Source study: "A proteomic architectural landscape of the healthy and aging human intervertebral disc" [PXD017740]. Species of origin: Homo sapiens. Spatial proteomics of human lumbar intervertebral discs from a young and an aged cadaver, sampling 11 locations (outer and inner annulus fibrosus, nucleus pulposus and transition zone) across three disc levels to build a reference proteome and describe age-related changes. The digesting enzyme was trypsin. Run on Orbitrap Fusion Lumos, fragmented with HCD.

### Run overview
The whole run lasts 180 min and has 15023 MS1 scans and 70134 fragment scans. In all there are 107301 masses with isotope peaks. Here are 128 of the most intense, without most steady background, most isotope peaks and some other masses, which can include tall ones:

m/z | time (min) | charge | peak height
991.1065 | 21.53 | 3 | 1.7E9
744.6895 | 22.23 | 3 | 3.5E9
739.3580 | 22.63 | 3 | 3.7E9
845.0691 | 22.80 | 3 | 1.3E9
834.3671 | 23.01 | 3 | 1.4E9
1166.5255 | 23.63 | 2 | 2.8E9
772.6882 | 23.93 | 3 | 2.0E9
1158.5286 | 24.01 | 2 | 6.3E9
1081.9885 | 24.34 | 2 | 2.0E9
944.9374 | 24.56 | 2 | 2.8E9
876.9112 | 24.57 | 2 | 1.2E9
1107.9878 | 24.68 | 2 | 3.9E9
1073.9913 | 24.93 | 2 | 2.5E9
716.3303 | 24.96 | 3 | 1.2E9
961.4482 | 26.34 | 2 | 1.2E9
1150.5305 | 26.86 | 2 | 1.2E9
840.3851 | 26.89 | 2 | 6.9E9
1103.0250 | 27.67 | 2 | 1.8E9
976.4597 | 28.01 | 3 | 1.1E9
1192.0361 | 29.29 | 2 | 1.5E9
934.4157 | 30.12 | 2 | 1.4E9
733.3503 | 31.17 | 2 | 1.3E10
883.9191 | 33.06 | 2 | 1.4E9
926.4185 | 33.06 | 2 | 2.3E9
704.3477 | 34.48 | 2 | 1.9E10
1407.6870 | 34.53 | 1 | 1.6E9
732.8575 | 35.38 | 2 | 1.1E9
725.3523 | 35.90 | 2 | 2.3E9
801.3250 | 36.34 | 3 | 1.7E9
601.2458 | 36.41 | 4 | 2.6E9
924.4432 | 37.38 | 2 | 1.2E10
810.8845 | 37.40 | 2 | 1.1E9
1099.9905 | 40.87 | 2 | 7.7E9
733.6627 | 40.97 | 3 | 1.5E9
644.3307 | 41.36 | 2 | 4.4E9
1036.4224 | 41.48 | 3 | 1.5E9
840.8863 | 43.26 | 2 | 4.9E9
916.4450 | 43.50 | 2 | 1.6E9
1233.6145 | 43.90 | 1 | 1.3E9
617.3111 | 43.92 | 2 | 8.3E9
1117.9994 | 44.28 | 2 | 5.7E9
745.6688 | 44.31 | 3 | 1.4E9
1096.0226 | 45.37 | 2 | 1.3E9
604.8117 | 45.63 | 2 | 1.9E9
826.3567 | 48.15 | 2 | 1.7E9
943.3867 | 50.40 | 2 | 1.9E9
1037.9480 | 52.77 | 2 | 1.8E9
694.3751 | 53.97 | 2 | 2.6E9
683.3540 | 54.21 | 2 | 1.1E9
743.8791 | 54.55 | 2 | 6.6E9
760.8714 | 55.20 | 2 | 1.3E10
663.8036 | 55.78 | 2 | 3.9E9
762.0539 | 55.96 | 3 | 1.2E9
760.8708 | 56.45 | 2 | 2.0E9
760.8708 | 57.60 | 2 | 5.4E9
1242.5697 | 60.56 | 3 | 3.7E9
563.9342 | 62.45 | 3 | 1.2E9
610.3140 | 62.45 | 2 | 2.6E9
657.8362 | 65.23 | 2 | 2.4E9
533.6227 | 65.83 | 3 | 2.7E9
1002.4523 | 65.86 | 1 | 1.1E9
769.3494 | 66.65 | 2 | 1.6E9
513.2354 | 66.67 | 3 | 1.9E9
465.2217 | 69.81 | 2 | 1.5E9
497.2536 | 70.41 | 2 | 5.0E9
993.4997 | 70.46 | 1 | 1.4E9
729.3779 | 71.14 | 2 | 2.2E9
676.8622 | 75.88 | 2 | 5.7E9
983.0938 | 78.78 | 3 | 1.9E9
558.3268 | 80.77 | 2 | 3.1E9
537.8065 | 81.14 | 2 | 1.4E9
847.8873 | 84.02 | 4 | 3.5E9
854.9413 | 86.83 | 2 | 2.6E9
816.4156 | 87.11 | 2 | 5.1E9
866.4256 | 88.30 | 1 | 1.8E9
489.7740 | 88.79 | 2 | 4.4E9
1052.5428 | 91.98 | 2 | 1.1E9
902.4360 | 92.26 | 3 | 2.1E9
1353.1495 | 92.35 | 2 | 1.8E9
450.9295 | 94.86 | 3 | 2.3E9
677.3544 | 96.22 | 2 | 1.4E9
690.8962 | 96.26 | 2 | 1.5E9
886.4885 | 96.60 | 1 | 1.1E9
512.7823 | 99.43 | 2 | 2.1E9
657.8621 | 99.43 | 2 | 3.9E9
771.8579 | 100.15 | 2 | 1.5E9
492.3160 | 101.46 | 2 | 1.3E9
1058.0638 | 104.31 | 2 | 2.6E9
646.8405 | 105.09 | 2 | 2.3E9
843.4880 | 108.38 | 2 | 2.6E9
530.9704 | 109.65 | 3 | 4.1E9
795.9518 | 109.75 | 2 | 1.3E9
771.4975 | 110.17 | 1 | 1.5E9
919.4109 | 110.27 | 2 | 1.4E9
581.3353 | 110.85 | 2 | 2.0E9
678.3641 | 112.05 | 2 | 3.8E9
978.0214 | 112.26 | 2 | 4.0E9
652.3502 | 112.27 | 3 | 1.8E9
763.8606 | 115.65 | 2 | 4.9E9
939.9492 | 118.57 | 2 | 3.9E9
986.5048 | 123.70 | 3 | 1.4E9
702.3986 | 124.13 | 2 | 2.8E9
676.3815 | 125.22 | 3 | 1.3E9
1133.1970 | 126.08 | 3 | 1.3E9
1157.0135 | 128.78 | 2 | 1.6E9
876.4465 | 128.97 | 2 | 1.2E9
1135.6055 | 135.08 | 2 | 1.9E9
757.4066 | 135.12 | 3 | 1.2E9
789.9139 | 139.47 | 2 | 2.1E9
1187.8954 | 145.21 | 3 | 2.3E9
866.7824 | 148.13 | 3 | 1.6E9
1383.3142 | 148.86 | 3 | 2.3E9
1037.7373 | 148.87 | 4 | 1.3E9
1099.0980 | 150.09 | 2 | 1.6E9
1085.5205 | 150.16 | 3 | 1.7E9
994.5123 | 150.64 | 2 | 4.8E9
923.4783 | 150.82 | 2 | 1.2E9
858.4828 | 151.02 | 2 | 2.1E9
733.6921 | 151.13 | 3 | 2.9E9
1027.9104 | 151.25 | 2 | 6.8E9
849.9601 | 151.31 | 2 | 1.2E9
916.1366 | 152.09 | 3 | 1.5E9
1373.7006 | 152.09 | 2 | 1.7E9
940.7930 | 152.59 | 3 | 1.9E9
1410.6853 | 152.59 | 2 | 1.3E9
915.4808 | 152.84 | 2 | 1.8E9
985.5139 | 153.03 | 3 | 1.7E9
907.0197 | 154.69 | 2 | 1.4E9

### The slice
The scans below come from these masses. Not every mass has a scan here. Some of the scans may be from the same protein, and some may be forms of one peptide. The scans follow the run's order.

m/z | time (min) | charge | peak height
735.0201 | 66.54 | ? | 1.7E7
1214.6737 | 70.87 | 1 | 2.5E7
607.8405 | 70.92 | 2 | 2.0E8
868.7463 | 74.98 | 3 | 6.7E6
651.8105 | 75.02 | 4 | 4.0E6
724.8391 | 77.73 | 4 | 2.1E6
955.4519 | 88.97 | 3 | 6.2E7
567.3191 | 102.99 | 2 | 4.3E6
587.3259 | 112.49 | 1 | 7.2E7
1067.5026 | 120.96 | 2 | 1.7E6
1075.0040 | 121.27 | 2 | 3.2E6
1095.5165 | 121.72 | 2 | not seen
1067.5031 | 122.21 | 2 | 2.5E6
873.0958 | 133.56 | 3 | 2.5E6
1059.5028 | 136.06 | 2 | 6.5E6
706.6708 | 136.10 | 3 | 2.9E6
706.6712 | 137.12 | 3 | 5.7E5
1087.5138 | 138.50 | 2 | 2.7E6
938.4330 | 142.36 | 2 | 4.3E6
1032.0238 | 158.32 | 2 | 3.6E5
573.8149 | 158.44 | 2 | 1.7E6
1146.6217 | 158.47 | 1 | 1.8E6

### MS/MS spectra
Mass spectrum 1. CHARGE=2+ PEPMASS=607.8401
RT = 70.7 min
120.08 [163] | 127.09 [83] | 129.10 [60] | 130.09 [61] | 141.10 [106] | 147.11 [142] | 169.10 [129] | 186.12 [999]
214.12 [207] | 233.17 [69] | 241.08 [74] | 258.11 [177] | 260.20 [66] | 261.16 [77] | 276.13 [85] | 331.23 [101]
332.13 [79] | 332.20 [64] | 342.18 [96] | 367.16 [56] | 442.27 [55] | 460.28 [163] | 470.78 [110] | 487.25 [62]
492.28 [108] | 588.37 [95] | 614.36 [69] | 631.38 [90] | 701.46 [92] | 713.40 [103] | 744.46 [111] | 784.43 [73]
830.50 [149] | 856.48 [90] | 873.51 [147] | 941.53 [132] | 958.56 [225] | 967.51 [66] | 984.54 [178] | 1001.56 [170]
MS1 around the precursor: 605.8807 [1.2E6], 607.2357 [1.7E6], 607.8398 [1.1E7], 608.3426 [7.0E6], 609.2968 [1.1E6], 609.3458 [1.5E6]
Annotation: 147.11 is y1+ +K, 260.20 is y2+ +I, 331.23 is y3+ +A, 460.28 is y4+ +E, 631.38 is y5+ +K[Carbamyl], 744.46 is y6+ +L, 873.51 is y7+ +E, 1001.56 is y8+ +Q, 214.12 is b2+ +NV, 342.18 is b3+ +Q, 129.10 is y1-H2O+, 130.09 is y1-NH3+, 442.27 is y4-H2O+, 614.36 is y5-NH3+, 856.48 is y7-NH3+, 984.54 is y8-NH3+, 492.28 is y8-H2O++, 186.12 is a2+, 258.11 is internal QE
Leading candidate: NVQELK[Carbamyl]EAIK (90%)
Source protein: Collagen alpha-1(VI) chain (COL6A1, P12109)

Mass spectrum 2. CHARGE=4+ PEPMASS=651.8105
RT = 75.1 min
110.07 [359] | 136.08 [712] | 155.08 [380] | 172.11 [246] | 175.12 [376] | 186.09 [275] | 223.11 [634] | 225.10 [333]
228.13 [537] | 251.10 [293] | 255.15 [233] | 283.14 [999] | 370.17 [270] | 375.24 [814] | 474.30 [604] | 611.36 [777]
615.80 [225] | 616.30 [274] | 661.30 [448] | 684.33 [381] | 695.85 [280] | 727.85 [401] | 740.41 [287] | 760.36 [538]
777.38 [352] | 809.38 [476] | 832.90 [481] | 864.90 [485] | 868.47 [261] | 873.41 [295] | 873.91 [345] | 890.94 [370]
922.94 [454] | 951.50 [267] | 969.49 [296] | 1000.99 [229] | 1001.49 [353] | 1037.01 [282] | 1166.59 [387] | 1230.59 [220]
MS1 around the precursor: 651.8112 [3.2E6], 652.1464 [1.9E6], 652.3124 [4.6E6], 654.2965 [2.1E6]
Annotation: 175.12 is y1+ +R, 375.24 is y3+ +SL, 474.30 is y4+ +V, 611.36 is y5+ +H, 740.41 is y6+ +E, 868.47 is y7+ +Q, 1230.59 is y10+ +SQM[Oxidation], 615.80 is y10++, 684.33 is y11++ +H, 727.85 is y12++ +S, 809.38 is y13++ +Y, 873.41 is y14++ +Q, 922.94 is y15++ +V, 1000.99 is y17++ +GV, 155.08 is b2+ +PG, 283.14 is b3+ +Q, 370.17 is b4+ +S, 661.30 is b7+ +YAG, 760.36 is b8+ +V, 951.50 is y8-CH4SO+, 1166.59 is y10-CH4SO+, 695.85 is y12-CH4SO++, 777.38 is y13-CH4SO++, 864.90 is y14-NH3++, 890.94 is y15-CH4SO++, 969.49 is b10-H2O+, 255.15 is a3+, 186.09 is internal GQ, 223.11 is internal SY-CO, 225.10 is internal SH, 228.13 is internal VQ, 251.10 is internal SY, 110.07 is Imm-H, 136.08 is Imm-Y, 616.30 is y10++ M+1, 873.91 is y14++ M+1, 1001.49 is y17++ M+1
Leading candidate: PGQSYAGVVQYSHSQM[Oxidation]QEHVSLR (99%)
Source protein: Collagen alpha-1(VI) chain (COL6A1, P12109)

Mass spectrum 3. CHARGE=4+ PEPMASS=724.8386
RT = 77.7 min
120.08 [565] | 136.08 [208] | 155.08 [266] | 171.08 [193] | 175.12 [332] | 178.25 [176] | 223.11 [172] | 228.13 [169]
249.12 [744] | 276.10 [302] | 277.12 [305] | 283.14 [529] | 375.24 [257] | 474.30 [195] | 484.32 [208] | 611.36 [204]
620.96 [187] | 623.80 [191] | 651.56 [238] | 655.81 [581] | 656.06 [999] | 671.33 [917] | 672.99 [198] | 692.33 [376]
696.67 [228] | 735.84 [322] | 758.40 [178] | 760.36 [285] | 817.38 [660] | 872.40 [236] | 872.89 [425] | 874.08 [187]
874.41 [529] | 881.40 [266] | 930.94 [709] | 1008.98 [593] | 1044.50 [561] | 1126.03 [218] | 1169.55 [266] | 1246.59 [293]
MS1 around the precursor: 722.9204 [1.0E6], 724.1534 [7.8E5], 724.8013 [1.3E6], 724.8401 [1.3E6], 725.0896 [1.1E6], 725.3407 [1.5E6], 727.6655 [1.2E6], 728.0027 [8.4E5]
Against scan 2, the neutral mass is about 292.11 Da heavier. Recurring here: scan 2's y1+, y3+, y4+ and y5+.
Annotation: 175.12 is y1+ +R, 375.24 is y3+ +SL, 474.30 is y4+ +V, 611.36 is y5+ +H, 1246.59 is y10+, 623.80 is y10++, 692.33 is y11++ +H, 735.84 is y12++ +S, 817.38 is y13++ +Y, 881.40 is y14++ +Q, 930.94 is y15++ +V, 620.96 is y15+++, 1008.98 is y17++ +GV, 672.99 is y17+++, 1044.50 is y18++ +A, 696.67 is y18+++, 1126.03 is y19++ +Y, 1169.55 is y20++ +S, 874.08 is y23+++ +PGQ, 655.81 is y23++++, 277.12 is b2+ +FE, 872.40 is y14-H2O++, 872.89 is y14-NH3++, 249.12 is a2+, 155.08 is internal PG, 228.13 is internal VQ, 283.14 is internal PGQ, 120.08 is Imm-F, 136.08 is Imm-Y, 656.06 is y23++++ M+1, 874.41 is y23+++ M+1
Leading candidate: FEPGQSYAGVVQYSHSQM[Dioxidation]QEHVSLR (85%)
Source protein: Collagen alpha-1(VI) chain (COL6A1, P12109)

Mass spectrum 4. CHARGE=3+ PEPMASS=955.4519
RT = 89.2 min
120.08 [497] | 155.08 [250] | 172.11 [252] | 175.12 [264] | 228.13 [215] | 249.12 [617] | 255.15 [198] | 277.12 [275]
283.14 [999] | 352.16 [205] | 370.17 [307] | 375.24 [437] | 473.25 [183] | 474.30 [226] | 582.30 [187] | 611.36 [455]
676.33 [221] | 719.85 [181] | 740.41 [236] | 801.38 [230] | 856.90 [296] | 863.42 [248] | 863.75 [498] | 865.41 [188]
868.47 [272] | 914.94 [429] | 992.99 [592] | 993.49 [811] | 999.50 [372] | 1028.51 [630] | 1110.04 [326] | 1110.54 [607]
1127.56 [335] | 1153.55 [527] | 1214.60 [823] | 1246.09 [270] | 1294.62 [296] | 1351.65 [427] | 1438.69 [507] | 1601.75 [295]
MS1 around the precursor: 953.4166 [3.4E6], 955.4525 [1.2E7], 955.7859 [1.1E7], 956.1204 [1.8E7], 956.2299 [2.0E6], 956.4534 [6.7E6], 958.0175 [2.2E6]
Relative to scan 3, the neutral mass is about 31.99 Da lighter. Shared peaks include scan 3's b2+, y1+, y3+, y4+ and y5+. Moved by the same mass, divided by the ion's charge: scan 3's y10+ to 1214.60, y11++ to 676.33, y12++ to 719.85, y13++ to 801.38, y14++ to 865.41.
Annotation: 175.12 is y1+ +R, 375.24 is y3+ +SL, 474.30 is y4+ +V, 611.36 is y5+ +H, 740.41 is y6+ +E, 868.47 is y7+ +Q, 999.50 is y8+ +M, 1127.56 is y9+ +Q, 1214.60 is y10+ +S, 1351.65 is y11+ +H, 676.33 is y11++, 1438.69 is y12+ +S, 719.85 is y12++, 1601.75 is y13+ +Y, 801.38 is y13++, 865.41 is y14++ +Q, 914.94 is y15++ +V, 992.99 is y17++ +GV, 1028.51 is y18++ +A, 1110.04 is y19++ +Y, 1153.55 is y20++ +S, 1246.09 is y22++ +GQ, 1294.62 is y23++ +P, 863.42 is y23+++, 277.12 is b2+ +FE, 1110.54 is y9-NH3+, 856.90 is y14-NH3++, 249.12 is a2+, 155.08 is internal PG, 228.13 is internal VQ, 283.14 is internal PGQ, 370.17 is internal PGQS, 120.08 is Imm-F, 863.75 is y23+++ M+1, 993.49 is y17++ M+1
Leading candidate: FEPGQSYAGVVQYSHSQMQEHVSLR (99%)
Source protein: Collagen alpha-1(VI) chain (COL6A1, P12109)

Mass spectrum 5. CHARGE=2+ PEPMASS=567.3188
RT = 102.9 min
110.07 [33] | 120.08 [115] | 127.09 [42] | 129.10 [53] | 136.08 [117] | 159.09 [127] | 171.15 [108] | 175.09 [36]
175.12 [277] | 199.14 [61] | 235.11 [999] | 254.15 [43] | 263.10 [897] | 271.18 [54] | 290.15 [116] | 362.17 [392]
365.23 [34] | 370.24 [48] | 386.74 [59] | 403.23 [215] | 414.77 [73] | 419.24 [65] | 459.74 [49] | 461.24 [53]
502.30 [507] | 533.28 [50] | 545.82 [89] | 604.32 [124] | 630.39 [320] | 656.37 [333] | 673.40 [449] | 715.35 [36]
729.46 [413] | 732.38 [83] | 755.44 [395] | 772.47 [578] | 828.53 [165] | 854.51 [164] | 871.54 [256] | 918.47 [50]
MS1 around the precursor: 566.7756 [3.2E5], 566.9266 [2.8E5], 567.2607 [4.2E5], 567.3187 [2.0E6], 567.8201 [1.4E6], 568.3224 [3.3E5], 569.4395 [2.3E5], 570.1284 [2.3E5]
Annotation: 175.12 is y1+ +R, 290.15 is y2+ +D, 403.23 is y3+ +I, 502.30 is y4+ +V, 673.40 is y5+ +K[Carbamyl], 772.47 is y6+ +V, 386.74 is y6++, 871.54 is y7+ +V, 263.10 is b2+ +DF, 362.17 is b3+ +V, 461.24 is b4+ +V, 656.37 is y5-NH3+, 755.44 is y6-NH3+, 854.51 is y7-NH3+, 235.11 is a2+, 171.15 is internal VV-CO, 199.14 is internal VV, 271.18 is internal VK[Carbamyl], 370.24 is internal VVK[Carbamyl], 120.08 is Imm-F
Leading candidate: DFVVK[Carbamyl]VIDR (90%)
Source protein: Collagen alpha-1(VI) chain (COL6A1, P12109)

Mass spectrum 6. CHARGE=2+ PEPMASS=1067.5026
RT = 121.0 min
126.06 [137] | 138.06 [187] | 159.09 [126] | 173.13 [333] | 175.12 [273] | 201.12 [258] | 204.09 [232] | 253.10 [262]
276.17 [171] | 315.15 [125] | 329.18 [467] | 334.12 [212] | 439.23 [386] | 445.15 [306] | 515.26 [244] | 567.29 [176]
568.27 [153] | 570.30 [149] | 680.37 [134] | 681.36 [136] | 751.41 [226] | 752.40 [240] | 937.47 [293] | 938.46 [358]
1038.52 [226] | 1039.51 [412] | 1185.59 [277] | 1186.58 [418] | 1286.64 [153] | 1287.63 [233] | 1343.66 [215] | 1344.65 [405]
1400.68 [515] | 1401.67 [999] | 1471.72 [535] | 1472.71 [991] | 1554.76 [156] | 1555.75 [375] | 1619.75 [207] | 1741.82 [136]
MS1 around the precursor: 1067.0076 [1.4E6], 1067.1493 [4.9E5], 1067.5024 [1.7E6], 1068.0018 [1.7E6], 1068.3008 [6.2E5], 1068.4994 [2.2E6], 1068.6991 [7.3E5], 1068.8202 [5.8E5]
Annotation: 175.12 is y1+ +R, 276.17 is y2+ +T, 439.23 is y3+ +Y, 568.27 is y4+ +Q[Deamidated], 681.36 is y5+ +L, 752.40 is y6+ +A, 938.46 is y8+ +GE, 1039.51 is y9+ +T, 1186.58 is y10+ +F, 1287.63 is y11+ +T, 1344.65 is y12+ +G, 1401.67 is y13+ +G, 1472.71 is y14+ +A, 1619.75 is y15+ +M[Oxidation], 201.12 is b2+ +SL, 329.18 is b3+ +Q, 515.26 is b4+ +W, 1555.75 is y15-CH4SO+, 1741.82 is y16-CH4SO+, 173.13 is a2+, 315.15 is internal QW, 334.12 is internal WM[Oxidation], 159.09 is Imm-W
Leading candidate: SLQWM[Oxidation]AGGTFTGEALQ[Deamidated]YTR (90%)
Source protein: Collagen alpha-1(VI) chain (COL6A1, P12109)

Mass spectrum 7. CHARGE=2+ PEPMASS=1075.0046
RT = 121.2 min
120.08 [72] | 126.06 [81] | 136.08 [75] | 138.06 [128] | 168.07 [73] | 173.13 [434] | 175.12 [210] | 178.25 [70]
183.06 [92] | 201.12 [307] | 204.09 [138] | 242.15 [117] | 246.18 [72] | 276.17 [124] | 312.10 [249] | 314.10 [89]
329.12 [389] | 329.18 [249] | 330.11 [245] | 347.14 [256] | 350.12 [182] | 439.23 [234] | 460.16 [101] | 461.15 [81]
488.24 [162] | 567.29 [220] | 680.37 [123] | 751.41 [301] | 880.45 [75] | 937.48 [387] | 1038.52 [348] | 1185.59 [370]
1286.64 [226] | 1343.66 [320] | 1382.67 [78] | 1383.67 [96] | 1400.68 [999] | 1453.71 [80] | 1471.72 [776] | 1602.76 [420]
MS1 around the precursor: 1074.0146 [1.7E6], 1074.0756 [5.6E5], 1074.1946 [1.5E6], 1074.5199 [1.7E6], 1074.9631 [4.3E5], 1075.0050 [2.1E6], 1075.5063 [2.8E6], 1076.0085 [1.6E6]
Relative to scan 6, this peptide measures about 15.00 Da heavier. The peaks in common include scan 6's b2+, b3+, y1+, y2+ and y3+.
Annotation: 175.12 is y1+ +R, 276.17 is y2+ +T, 439.23 is y3+ +Y, 567.29 is y4+ +Q, 680.37 is y5+ +L, 751.41 is y6+ +A, 880.45 is y7+ +E, 937.48 is y8+ +G, 1038.52 is y9+ +T, 1185.59 is y10+ +F, 1286.64 is y11+ +T, 1343.66 is y12+ +G, 1400.68 is y13+ +G, 1471.72 is y14+ +A, 1602.76 is y15+ +M, 201.12 is b2+ +SL, 329.18 is b3+ +Q, 1382.67 is y13-H2O+, 1453.71 is y14-H2O+, 173.13 is a2+, 242.15 is internal LQ, 347.14 is internal QW[Dioxidation], 350.12 is internal W[Dioxidation]M, 120.08 is Imm-F, 136.08 is Imm-Y, 1383.67 is y13-H2O+ M+1
Leading candidate: SLQW[Dioxidation]MAGGTFTGEALQYTR (85%)
Source protein: Collagen alpha-1(VI) chain (COL6A1, P12109)

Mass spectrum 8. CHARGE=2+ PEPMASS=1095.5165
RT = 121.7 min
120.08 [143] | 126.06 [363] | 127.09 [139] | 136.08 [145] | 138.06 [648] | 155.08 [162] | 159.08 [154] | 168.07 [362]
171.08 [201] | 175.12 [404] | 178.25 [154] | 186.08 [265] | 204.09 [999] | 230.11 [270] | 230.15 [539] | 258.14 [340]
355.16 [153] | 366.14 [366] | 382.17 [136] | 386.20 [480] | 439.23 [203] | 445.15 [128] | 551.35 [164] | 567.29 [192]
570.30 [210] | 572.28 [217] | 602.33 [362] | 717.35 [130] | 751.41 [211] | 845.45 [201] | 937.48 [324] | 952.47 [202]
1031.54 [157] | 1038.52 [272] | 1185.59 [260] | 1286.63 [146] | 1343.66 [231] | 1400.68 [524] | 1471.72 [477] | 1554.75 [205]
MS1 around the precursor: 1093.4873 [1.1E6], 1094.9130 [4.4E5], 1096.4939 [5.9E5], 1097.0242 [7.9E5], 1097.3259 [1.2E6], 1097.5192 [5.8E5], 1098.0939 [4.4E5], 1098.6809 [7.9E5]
Compared with scan 6, the neutral mass is about 56.03 Da heavier. Recurring here: scan 6's y1+ and y3+. Moved by the same mass: that scan's y11+ to 1343.66 (y12+ here), y12+ to 1400.68 (y13+ here).
Annotation: 175.12 is y1+ +R, 439.23 is y3+ +YT, 567.29 is y4+ +Q, 751.41 is y6+ +AL, 937.48 is y8+ +GE, 1038.52 is y9+ +T, 1185.59 is y10+ +F, 1286.63 is y11+ +T, 1343.66 is y12+ +G, 1400.68 is y13+ +G, 1471.72 is y14+ +A, 258.14 is b2+ +[Carbamidomethyl]-SL, 386.20 is b3+ +Q, 572.28 is b4+ +W, 1554.75 is y15-CH4SO+, 230.15 is a2+, 159.08 is internal GT, 120.08 is Imm-F, 136.08 is Imm-Y
Leading candidate: [Carbamidomethyl]-SLQWM[Oxidation]AGGTFTGEALQYTR (65%)
Source protein: Collagen alpha-1(VI) chain (COL6A1, P12109), if the peptide is right

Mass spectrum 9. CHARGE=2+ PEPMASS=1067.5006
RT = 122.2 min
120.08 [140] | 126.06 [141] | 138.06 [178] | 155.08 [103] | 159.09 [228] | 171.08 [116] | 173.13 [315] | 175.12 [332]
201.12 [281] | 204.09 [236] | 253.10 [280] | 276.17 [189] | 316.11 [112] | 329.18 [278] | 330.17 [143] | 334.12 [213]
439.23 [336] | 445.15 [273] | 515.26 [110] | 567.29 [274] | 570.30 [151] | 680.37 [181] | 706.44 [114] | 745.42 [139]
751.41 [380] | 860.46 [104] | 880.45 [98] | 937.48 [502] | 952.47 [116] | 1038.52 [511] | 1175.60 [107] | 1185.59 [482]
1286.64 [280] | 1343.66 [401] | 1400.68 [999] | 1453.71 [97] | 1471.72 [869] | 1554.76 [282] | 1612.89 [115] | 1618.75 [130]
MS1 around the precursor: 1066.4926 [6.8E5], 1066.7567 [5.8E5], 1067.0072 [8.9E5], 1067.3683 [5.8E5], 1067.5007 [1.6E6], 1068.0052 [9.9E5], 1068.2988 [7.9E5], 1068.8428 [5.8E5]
Annotation: 175.12 is y1+ +R, 276.17 is y2+ +T, 439.23 is y3+ +Y, 567.29 is y4+ +Q, 680.37 is y5+ +L, 751.41 is y6+ +A, 880.45 is y7+ +E, 937.48 is y8+ +G, 1038.52 is y9+ +T, 1185.59 is y10+ +F, 1286.64 is y11+ +T, 1343.66 is y12+ +G, 1400.68 is y13+ +G, 1471.72 is y14+ +A, 1618.75 is y15+ +M[Oxidation], 201.12 is b2+ +SL, 329.18 is b3+ +Q, 515.26 is b4+ +W, 1453.71 is y14-H2O+, 1554.76 is y15-CH4SO+, 173.13 is a2+, 334.12 is internal WM[Oxidation], 120.08 is Imm-F, 159.09 is Imm-W
Leading candidate: SLQWM[Oxidation]AGGTFTGEALQYTR at M+1 (55%); SLQ[Deamidated]WM[Oxidation]AGGTFTGEALQYTR (35%)
Source protein: Collagen alpha-1(VI) chain (COL6A1, P12109)

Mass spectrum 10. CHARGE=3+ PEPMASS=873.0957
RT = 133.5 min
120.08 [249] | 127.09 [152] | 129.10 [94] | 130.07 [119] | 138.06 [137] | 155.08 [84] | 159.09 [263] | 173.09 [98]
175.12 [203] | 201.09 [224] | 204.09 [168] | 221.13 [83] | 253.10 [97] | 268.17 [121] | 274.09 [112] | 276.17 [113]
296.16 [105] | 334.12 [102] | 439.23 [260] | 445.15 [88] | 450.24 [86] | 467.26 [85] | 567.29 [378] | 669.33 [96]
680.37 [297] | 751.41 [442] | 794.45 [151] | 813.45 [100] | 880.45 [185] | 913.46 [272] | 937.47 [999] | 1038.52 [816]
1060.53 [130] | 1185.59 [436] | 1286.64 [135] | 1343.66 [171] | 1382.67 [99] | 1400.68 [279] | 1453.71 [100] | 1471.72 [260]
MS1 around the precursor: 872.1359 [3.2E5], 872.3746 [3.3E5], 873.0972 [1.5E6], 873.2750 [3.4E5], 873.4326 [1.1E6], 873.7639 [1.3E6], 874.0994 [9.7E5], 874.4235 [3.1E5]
Relative to scan 6, the neutral mass is about 483.27 Da heavier. The peaks in common include that scan's y1+, y2+ and y3+.
Annotation: 175.12 is y1+ +R, 276.17 is y2+ +T, 439.23 is y3+ +Y, 567.29 is y4+ +Q, 680.37 is y5+ +L, 751.41 is y6+ +A, 880.45 is y7+ +E, 937.47 is y8+ +G, 1038.52 is y9+ +T, 1185.59 is y10+ +F, 1286.64 is y11+ +T, 1343.66 is y12+ +G, 1400.68 is y13+ +G, 1471.72 is y14+ +A, 201.09 is b2+ +EA, 813.45 is b7+, 1382.67 is y13-H2O+, 1453.71 is y14-H2O+, 296.16 is b3-H2O+, 467.26 is b4-H2O+, 173.09 is a2+, 334.12 is internal WM[Oxidation], 120.08 is Imm-F, 159.09 is Imm-W
Leading candidate: EAIK[Carbamyl]SLQWM[Oxidation]AGGTFTGEALQYTR (75%); EAIK[Carbamyl]SLQW[Oxidation]MAGGTFTGEALQYTR (10%)
Source protein: Collagen alpha-1(VI) chain (COL6A1, P12109)

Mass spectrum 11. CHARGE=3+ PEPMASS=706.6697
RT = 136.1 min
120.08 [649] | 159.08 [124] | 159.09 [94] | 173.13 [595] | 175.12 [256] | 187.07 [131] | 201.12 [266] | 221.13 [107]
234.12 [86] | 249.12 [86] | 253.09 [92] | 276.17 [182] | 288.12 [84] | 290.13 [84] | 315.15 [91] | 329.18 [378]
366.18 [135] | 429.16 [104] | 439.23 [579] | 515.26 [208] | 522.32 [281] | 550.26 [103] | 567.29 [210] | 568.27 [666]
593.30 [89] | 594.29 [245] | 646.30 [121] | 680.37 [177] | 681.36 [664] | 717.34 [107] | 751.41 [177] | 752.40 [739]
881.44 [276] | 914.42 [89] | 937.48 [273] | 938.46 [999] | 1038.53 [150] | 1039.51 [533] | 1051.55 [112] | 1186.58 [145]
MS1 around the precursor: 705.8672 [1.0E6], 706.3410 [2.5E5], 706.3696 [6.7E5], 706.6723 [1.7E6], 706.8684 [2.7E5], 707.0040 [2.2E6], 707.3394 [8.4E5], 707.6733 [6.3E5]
Relative to scan 6, the neutral mass is about 16.00 Da lighter. Shared peaks include scan 6's y2+, y3+, y4+, y5+, y6+, y8+, y9+ and y10+.
Annotation: 175.12 is y1+ +R, 276.17 is y2+ +T, 439.23 is y3+ +Y, 568.27 is y4+ +Q[Deamidated], 681.36 is y5+ +L, 752.40 is y6+ +A, 881.44 is y7+ +E, 938.46 is y8+ +G, 1039.51 is y9+ +T, 1186.58 is y10+ +F, 201.12 is b2+ +SL, 329.18 is b3+ +Q, 515.26 is b4+ +W, 646.30 is b5+ +M, 717.34 is b6+ +A, 550.26 is y4-H2O+, 914.42 is b9-H2O+, 173.13 is a2+, 159.08 is internal GT, 187.07 is internal GE, 221.13 is internal TF-CO, 249.12 is internal TF, 288.12 is internal TGE, 315.15 is internal QW, 120.08 is Imm-F, 159.09 is Imm-W
Leading candidate: SLQWMAGGTFTGEALQ[Deamidated]YTR (95%)
Source protein: Collagen alpha-1(VI) chain (COL6A1, P12109)

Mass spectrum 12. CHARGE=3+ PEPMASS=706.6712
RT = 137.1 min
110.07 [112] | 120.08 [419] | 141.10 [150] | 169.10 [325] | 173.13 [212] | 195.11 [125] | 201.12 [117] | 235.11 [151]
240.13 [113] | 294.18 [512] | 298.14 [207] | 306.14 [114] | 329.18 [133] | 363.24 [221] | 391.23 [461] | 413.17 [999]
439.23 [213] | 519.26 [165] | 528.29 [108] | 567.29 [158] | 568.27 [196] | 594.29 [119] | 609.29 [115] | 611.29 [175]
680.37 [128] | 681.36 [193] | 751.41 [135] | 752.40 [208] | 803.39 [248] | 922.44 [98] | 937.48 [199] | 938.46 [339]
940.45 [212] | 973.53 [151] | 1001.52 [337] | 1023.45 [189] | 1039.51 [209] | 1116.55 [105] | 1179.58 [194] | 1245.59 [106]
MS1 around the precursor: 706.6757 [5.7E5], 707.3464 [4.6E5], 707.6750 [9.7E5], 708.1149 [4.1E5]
Same precursor as scan 11. Recurring here: that scan's b2+, b3+, y3+, y4+, y5+, y6+, y8+ and y9+.
Annotation: 439.23 is y3+ +YTR, 568.27 is y4+ +Q[Deamidated], 681.36 is y5+ +L, 752.40 is y6+ +A, 938.46 is y8+ +GE, 1039.51 is y9+ +T, 201.12 is b2+ +SL, 329.18 is b3+ +Q, 173.13 is a2+, 306.14 is internal GTF, 120.08 is Imm-F
Leading candidate: SLQWMAGGTFTGEALQ[Deamidated]YTR (80%)
Source protein: Collagen alpha-1(VI) chain (COL6A1, P12109), if the peptide is right

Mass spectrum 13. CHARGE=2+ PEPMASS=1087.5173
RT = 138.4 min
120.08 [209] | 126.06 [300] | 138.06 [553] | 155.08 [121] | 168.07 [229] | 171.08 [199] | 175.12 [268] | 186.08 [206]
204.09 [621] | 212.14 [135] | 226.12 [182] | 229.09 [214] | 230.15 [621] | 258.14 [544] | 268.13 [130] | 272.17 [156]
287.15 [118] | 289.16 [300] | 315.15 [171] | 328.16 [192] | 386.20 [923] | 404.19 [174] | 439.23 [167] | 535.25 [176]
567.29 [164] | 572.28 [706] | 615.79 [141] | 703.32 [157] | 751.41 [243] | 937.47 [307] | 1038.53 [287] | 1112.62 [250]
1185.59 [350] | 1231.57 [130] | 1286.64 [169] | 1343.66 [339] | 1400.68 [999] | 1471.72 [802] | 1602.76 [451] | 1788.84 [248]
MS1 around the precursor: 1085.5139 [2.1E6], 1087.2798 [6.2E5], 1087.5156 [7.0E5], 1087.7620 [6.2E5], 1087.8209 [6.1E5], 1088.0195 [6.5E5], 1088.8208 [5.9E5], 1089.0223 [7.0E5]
Against scan 7, the neutral mass is about 25.03 Da heavier. Shared peaks include that scan's y8+, y9+, y10+, y11+, y12+, y13+, y14+ and y15+.
Annotation: 175.12 is y1+ +R, 439.23 is y3+ +YT, 567.29 is y4+ +Q, 751.41 is y6+ +AL, 937.47 is y8+ +GE, 1038.53 is y9+ +T, 1185.59 is y10+ +F, 1286.64 is y11+ +T, 1343.66 is y12+ +G, 1400.68 is y13+ +G, 1471.72 is y14+ +A, 1602.76 is y15+ +M, 1788.84 is y16+ +W, 258.14 is b2+ +[Carbamidomethyl]-SL, 386.20 is b3+ +Q, 572.28 is b4+ +W, 703.32 is b5+ +M, 230.15 is a2+, 287.15 is internal QW-CO, 315.15 is internal QW, 120.08 is Imm-F
Leading candidate: [Carbamidomethyl]-SLQWMAGGTFTGEALQYTR (70%)
Source protein: Collagen alpha-1(VI) chain (COL6A1, P12109), if the peptide is right

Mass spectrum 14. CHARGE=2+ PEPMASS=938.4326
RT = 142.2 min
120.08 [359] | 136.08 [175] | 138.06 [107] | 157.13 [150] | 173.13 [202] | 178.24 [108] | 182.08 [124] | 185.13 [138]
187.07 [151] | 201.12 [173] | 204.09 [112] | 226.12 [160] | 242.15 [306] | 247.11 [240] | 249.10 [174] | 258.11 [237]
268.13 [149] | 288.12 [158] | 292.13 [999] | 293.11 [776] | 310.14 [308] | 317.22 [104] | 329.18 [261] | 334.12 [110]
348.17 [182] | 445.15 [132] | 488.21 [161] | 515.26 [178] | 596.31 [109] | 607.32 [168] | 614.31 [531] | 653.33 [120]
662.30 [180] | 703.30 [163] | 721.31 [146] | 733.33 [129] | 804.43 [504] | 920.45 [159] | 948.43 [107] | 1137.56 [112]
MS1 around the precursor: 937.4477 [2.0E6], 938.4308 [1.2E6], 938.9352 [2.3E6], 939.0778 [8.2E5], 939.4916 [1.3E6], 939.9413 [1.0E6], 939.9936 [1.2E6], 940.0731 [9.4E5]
Against scan 6, the neutral mass is about 258.14 Da lighter. Recurring here: scan 6's b2+ and b3+. Moved by the same mass: scan 6's y4+ to 310.14 (y2+ here).
Annotation: 182.08 is y1+ +Y, 310.14 is y2+ +Q, 201.12 is b2+ +SL, 329.18 is b3+ +Q, 662.30 is b5+ +WM[Oxidation], 733.33 is b6+ +A, 948.43 is b9+ +GGT, 292.13 is y2-H2O+, 293.11 is y2-NH3+, 173.13 is a2+, 258.11 is internal GEA, 288.12 is internal TGE, 120.08 is Imm-F, 136.08 is Imm-Y
Leading candidate: SLQWM[Oxidation]AGGTFTGEALQY (98%)
Source protein: Collagen alpha-1(VI) chain (COL6A1, P12109)

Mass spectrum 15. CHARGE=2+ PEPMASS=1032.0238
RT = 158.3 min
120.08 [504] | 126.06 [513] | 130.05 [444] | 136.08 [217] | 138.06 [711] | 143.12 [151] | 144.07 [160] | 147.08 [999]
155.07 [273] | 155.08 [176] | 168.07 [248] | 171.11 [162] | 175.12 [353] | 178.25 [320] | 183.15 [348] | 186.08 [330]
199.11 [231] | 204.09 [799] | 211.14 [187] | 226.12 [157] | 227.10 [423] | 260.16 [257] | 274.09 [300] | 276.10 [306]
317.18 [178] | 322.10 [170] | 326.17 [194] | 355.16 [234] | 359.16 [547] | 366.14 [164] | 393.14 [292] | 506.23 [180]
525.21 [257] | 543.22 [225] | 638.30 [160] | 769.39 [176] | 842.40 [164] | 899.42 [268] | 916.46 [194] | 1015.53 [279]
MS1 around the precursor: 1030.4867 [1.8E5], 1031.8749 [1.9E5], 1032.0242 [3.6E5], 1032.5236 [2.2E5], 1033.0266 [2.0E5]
Annotation: 147.08 is y1+ +Q, 260.16 is y2+ +L, 317.18 is y3+ +G, 543.22 is b5+, 769.39 is b7+ +LL, 916.46 is b8+ +F, 1015.53 is b9+ +V, 130.05 is y1-NH3+, 525.21 is b5-H2O+, 638.30 is b6-H2O+, 326.17 is internal PID, 120.08 is Imm-F
Leading candidate: C[Carbamidomethyl]GPIDLLFVLDSSESIGLQ (90%)
Source protein: Collagen alpha-1(VI) chain (COL6A1, P12109)

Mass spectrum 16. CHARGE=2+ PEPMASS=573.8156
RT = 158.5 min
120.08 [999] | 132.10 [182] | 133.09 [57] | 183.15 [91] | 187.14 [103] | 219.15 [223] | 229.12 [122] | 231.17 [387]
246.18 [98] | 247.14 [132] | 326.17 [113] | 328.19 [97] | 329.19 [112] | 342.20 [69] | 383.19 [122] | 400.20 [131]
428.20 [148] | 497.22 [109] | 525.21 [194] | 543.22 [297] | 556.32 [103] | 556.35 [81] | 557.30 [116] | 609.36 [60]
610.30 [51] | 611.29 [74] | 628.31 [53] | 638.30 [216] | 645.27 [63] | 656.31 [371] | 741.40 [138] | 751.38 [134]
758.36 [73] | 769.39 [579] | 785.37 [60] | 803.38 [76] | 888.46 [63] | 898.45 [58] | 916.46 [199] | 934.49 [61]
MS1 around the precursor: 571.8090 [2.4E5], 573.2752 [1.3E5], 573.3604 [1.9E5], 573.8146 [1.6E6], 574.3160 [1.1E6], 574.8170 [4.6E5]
Relative to scan 15, this peptide measures about 916.42 Da lighter. Shared peaks include that scan's b5+, b7+ and b8+.
Annotation: 132.10 is y1+ +L, 231.17 is y2+ +V, 428.20 is b4+, 543.22 is b5+ +D, 656.31 is b6+ +L, 769.39 is b7+ +L, 916.46 is b8+ +F, 525.21 is b5-H2O+, 638.30 is b6-H2O+, 751.38 is b7-H2O+, 898.45 is b8-H2O+, 400.20 is a4+, 628.31 is a6+, 741.40 is a7+, 888.46 is a8+, 219.15 is internal FV-CO, 229.12 is internal ID, 247.14 is internal FV, 326.17 is internal PID, 342.20 is internal IDL, 383.19 is internal GPID, 120.08 is Imm-F
Leading candidate: C[Carbamidomethyl]GPIDLLFVL (99%)
Source protein: Collagen alpha-1(VI) chain (COL6A1, P12109)

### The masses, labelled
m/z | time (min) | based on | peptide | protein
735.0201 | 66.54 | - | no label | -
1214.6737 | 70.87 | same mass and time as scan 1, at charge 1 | NVQELK[Carbamyl]EAIK | COL6A1
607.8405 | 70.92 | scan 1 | NVQELK[Carbamyl]EAIK | COL6A1
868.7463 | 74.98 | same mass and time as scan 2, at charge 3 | PGQSYAGVVQYSHSQM[Oxidation]QEHVSLR | COL6A1
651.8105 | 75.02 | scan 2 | PGQSYAGVVQYSHSQM[Oxidation]QEHVSLR | COL6A1
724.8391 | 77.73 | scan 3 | FEPGQSYAGVVQYSHSQM[Dioxidation]QEHVSLR | COL6A1
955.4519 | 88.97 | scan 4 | FEPGQSYAGVVQYSHSQMQEHVSLR | COL6A1
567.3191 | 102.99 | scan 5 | DFVVK[Carbamyl]VIDR | COL6A1
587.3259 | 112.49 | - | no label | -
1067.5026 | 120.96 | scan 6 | SLQWM[Oxidation]AGGTFTGEALQ[Deamidated]YTR | COL6A1
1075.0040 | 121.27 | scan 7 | SLQW[Dioxidation]MAGGTFTGEALQYTR | COL6A1
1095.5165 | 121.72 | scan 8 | [Carbamidomethyl]-SLQWM[Oxidation]AGGTFTGEALQYTR (uncertain) | COL6A1, if the peptide is right
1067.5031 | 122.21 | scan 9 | SLQWM[Oxidation]AGGTFTGEALQYTR at M+1 (uncertain) | COL6A1
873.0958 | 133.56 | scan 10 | EAIK[Carbamyl]SLQWM[Oxidation]AGGTFTGEALQYTR (site uncertain) | COL6A1
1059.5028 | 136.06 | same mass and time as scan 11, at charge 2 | SLQWMAGGTFTGEALQ[Deamidated]YTR | COL6A1
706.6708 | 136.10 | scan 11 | SLQWMAGGTFTGEALQ[Deamidated]YTR | COL6A1
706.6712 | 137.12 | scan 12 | SLQWMAGGTFTGEALQ[Deamidated]YTR (uncertain) | COL6A1, if the peptide is right
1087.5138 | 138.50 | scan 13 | [Carbamidomethyl]-SLQWMAGGTFTGEALQYTR (uncertain) | COL6A1, if the peptide is right
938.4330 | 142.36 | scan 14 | SLQWM[Oxidation]AGGTFTGEALQY | COL6A1
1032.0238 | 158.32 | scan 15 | C[Carbamidomethyl]GPIDLLFVLDSSESIGLQ | COL6A1
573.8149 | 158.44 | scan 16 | C[Carbamidomethyl]GPIDLLFVL | COL6A1
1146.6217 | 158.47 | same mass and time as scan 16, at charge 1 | C[Carbamidomethyl]GPIDLLFVL | COL6A1

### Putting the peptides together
- Scans 1, 2, 3, 4, 5, 6, 7, 9, 10, 11, 14, 15 and 16: 9 peptides of Collagen alpha-1(VI) chain (COL6A1, P12109). These scans cover residues 611-629, 636-644, 653-677 and 683-711 of its 1028 residues. Scans 8, 12 and 13 may belong here too.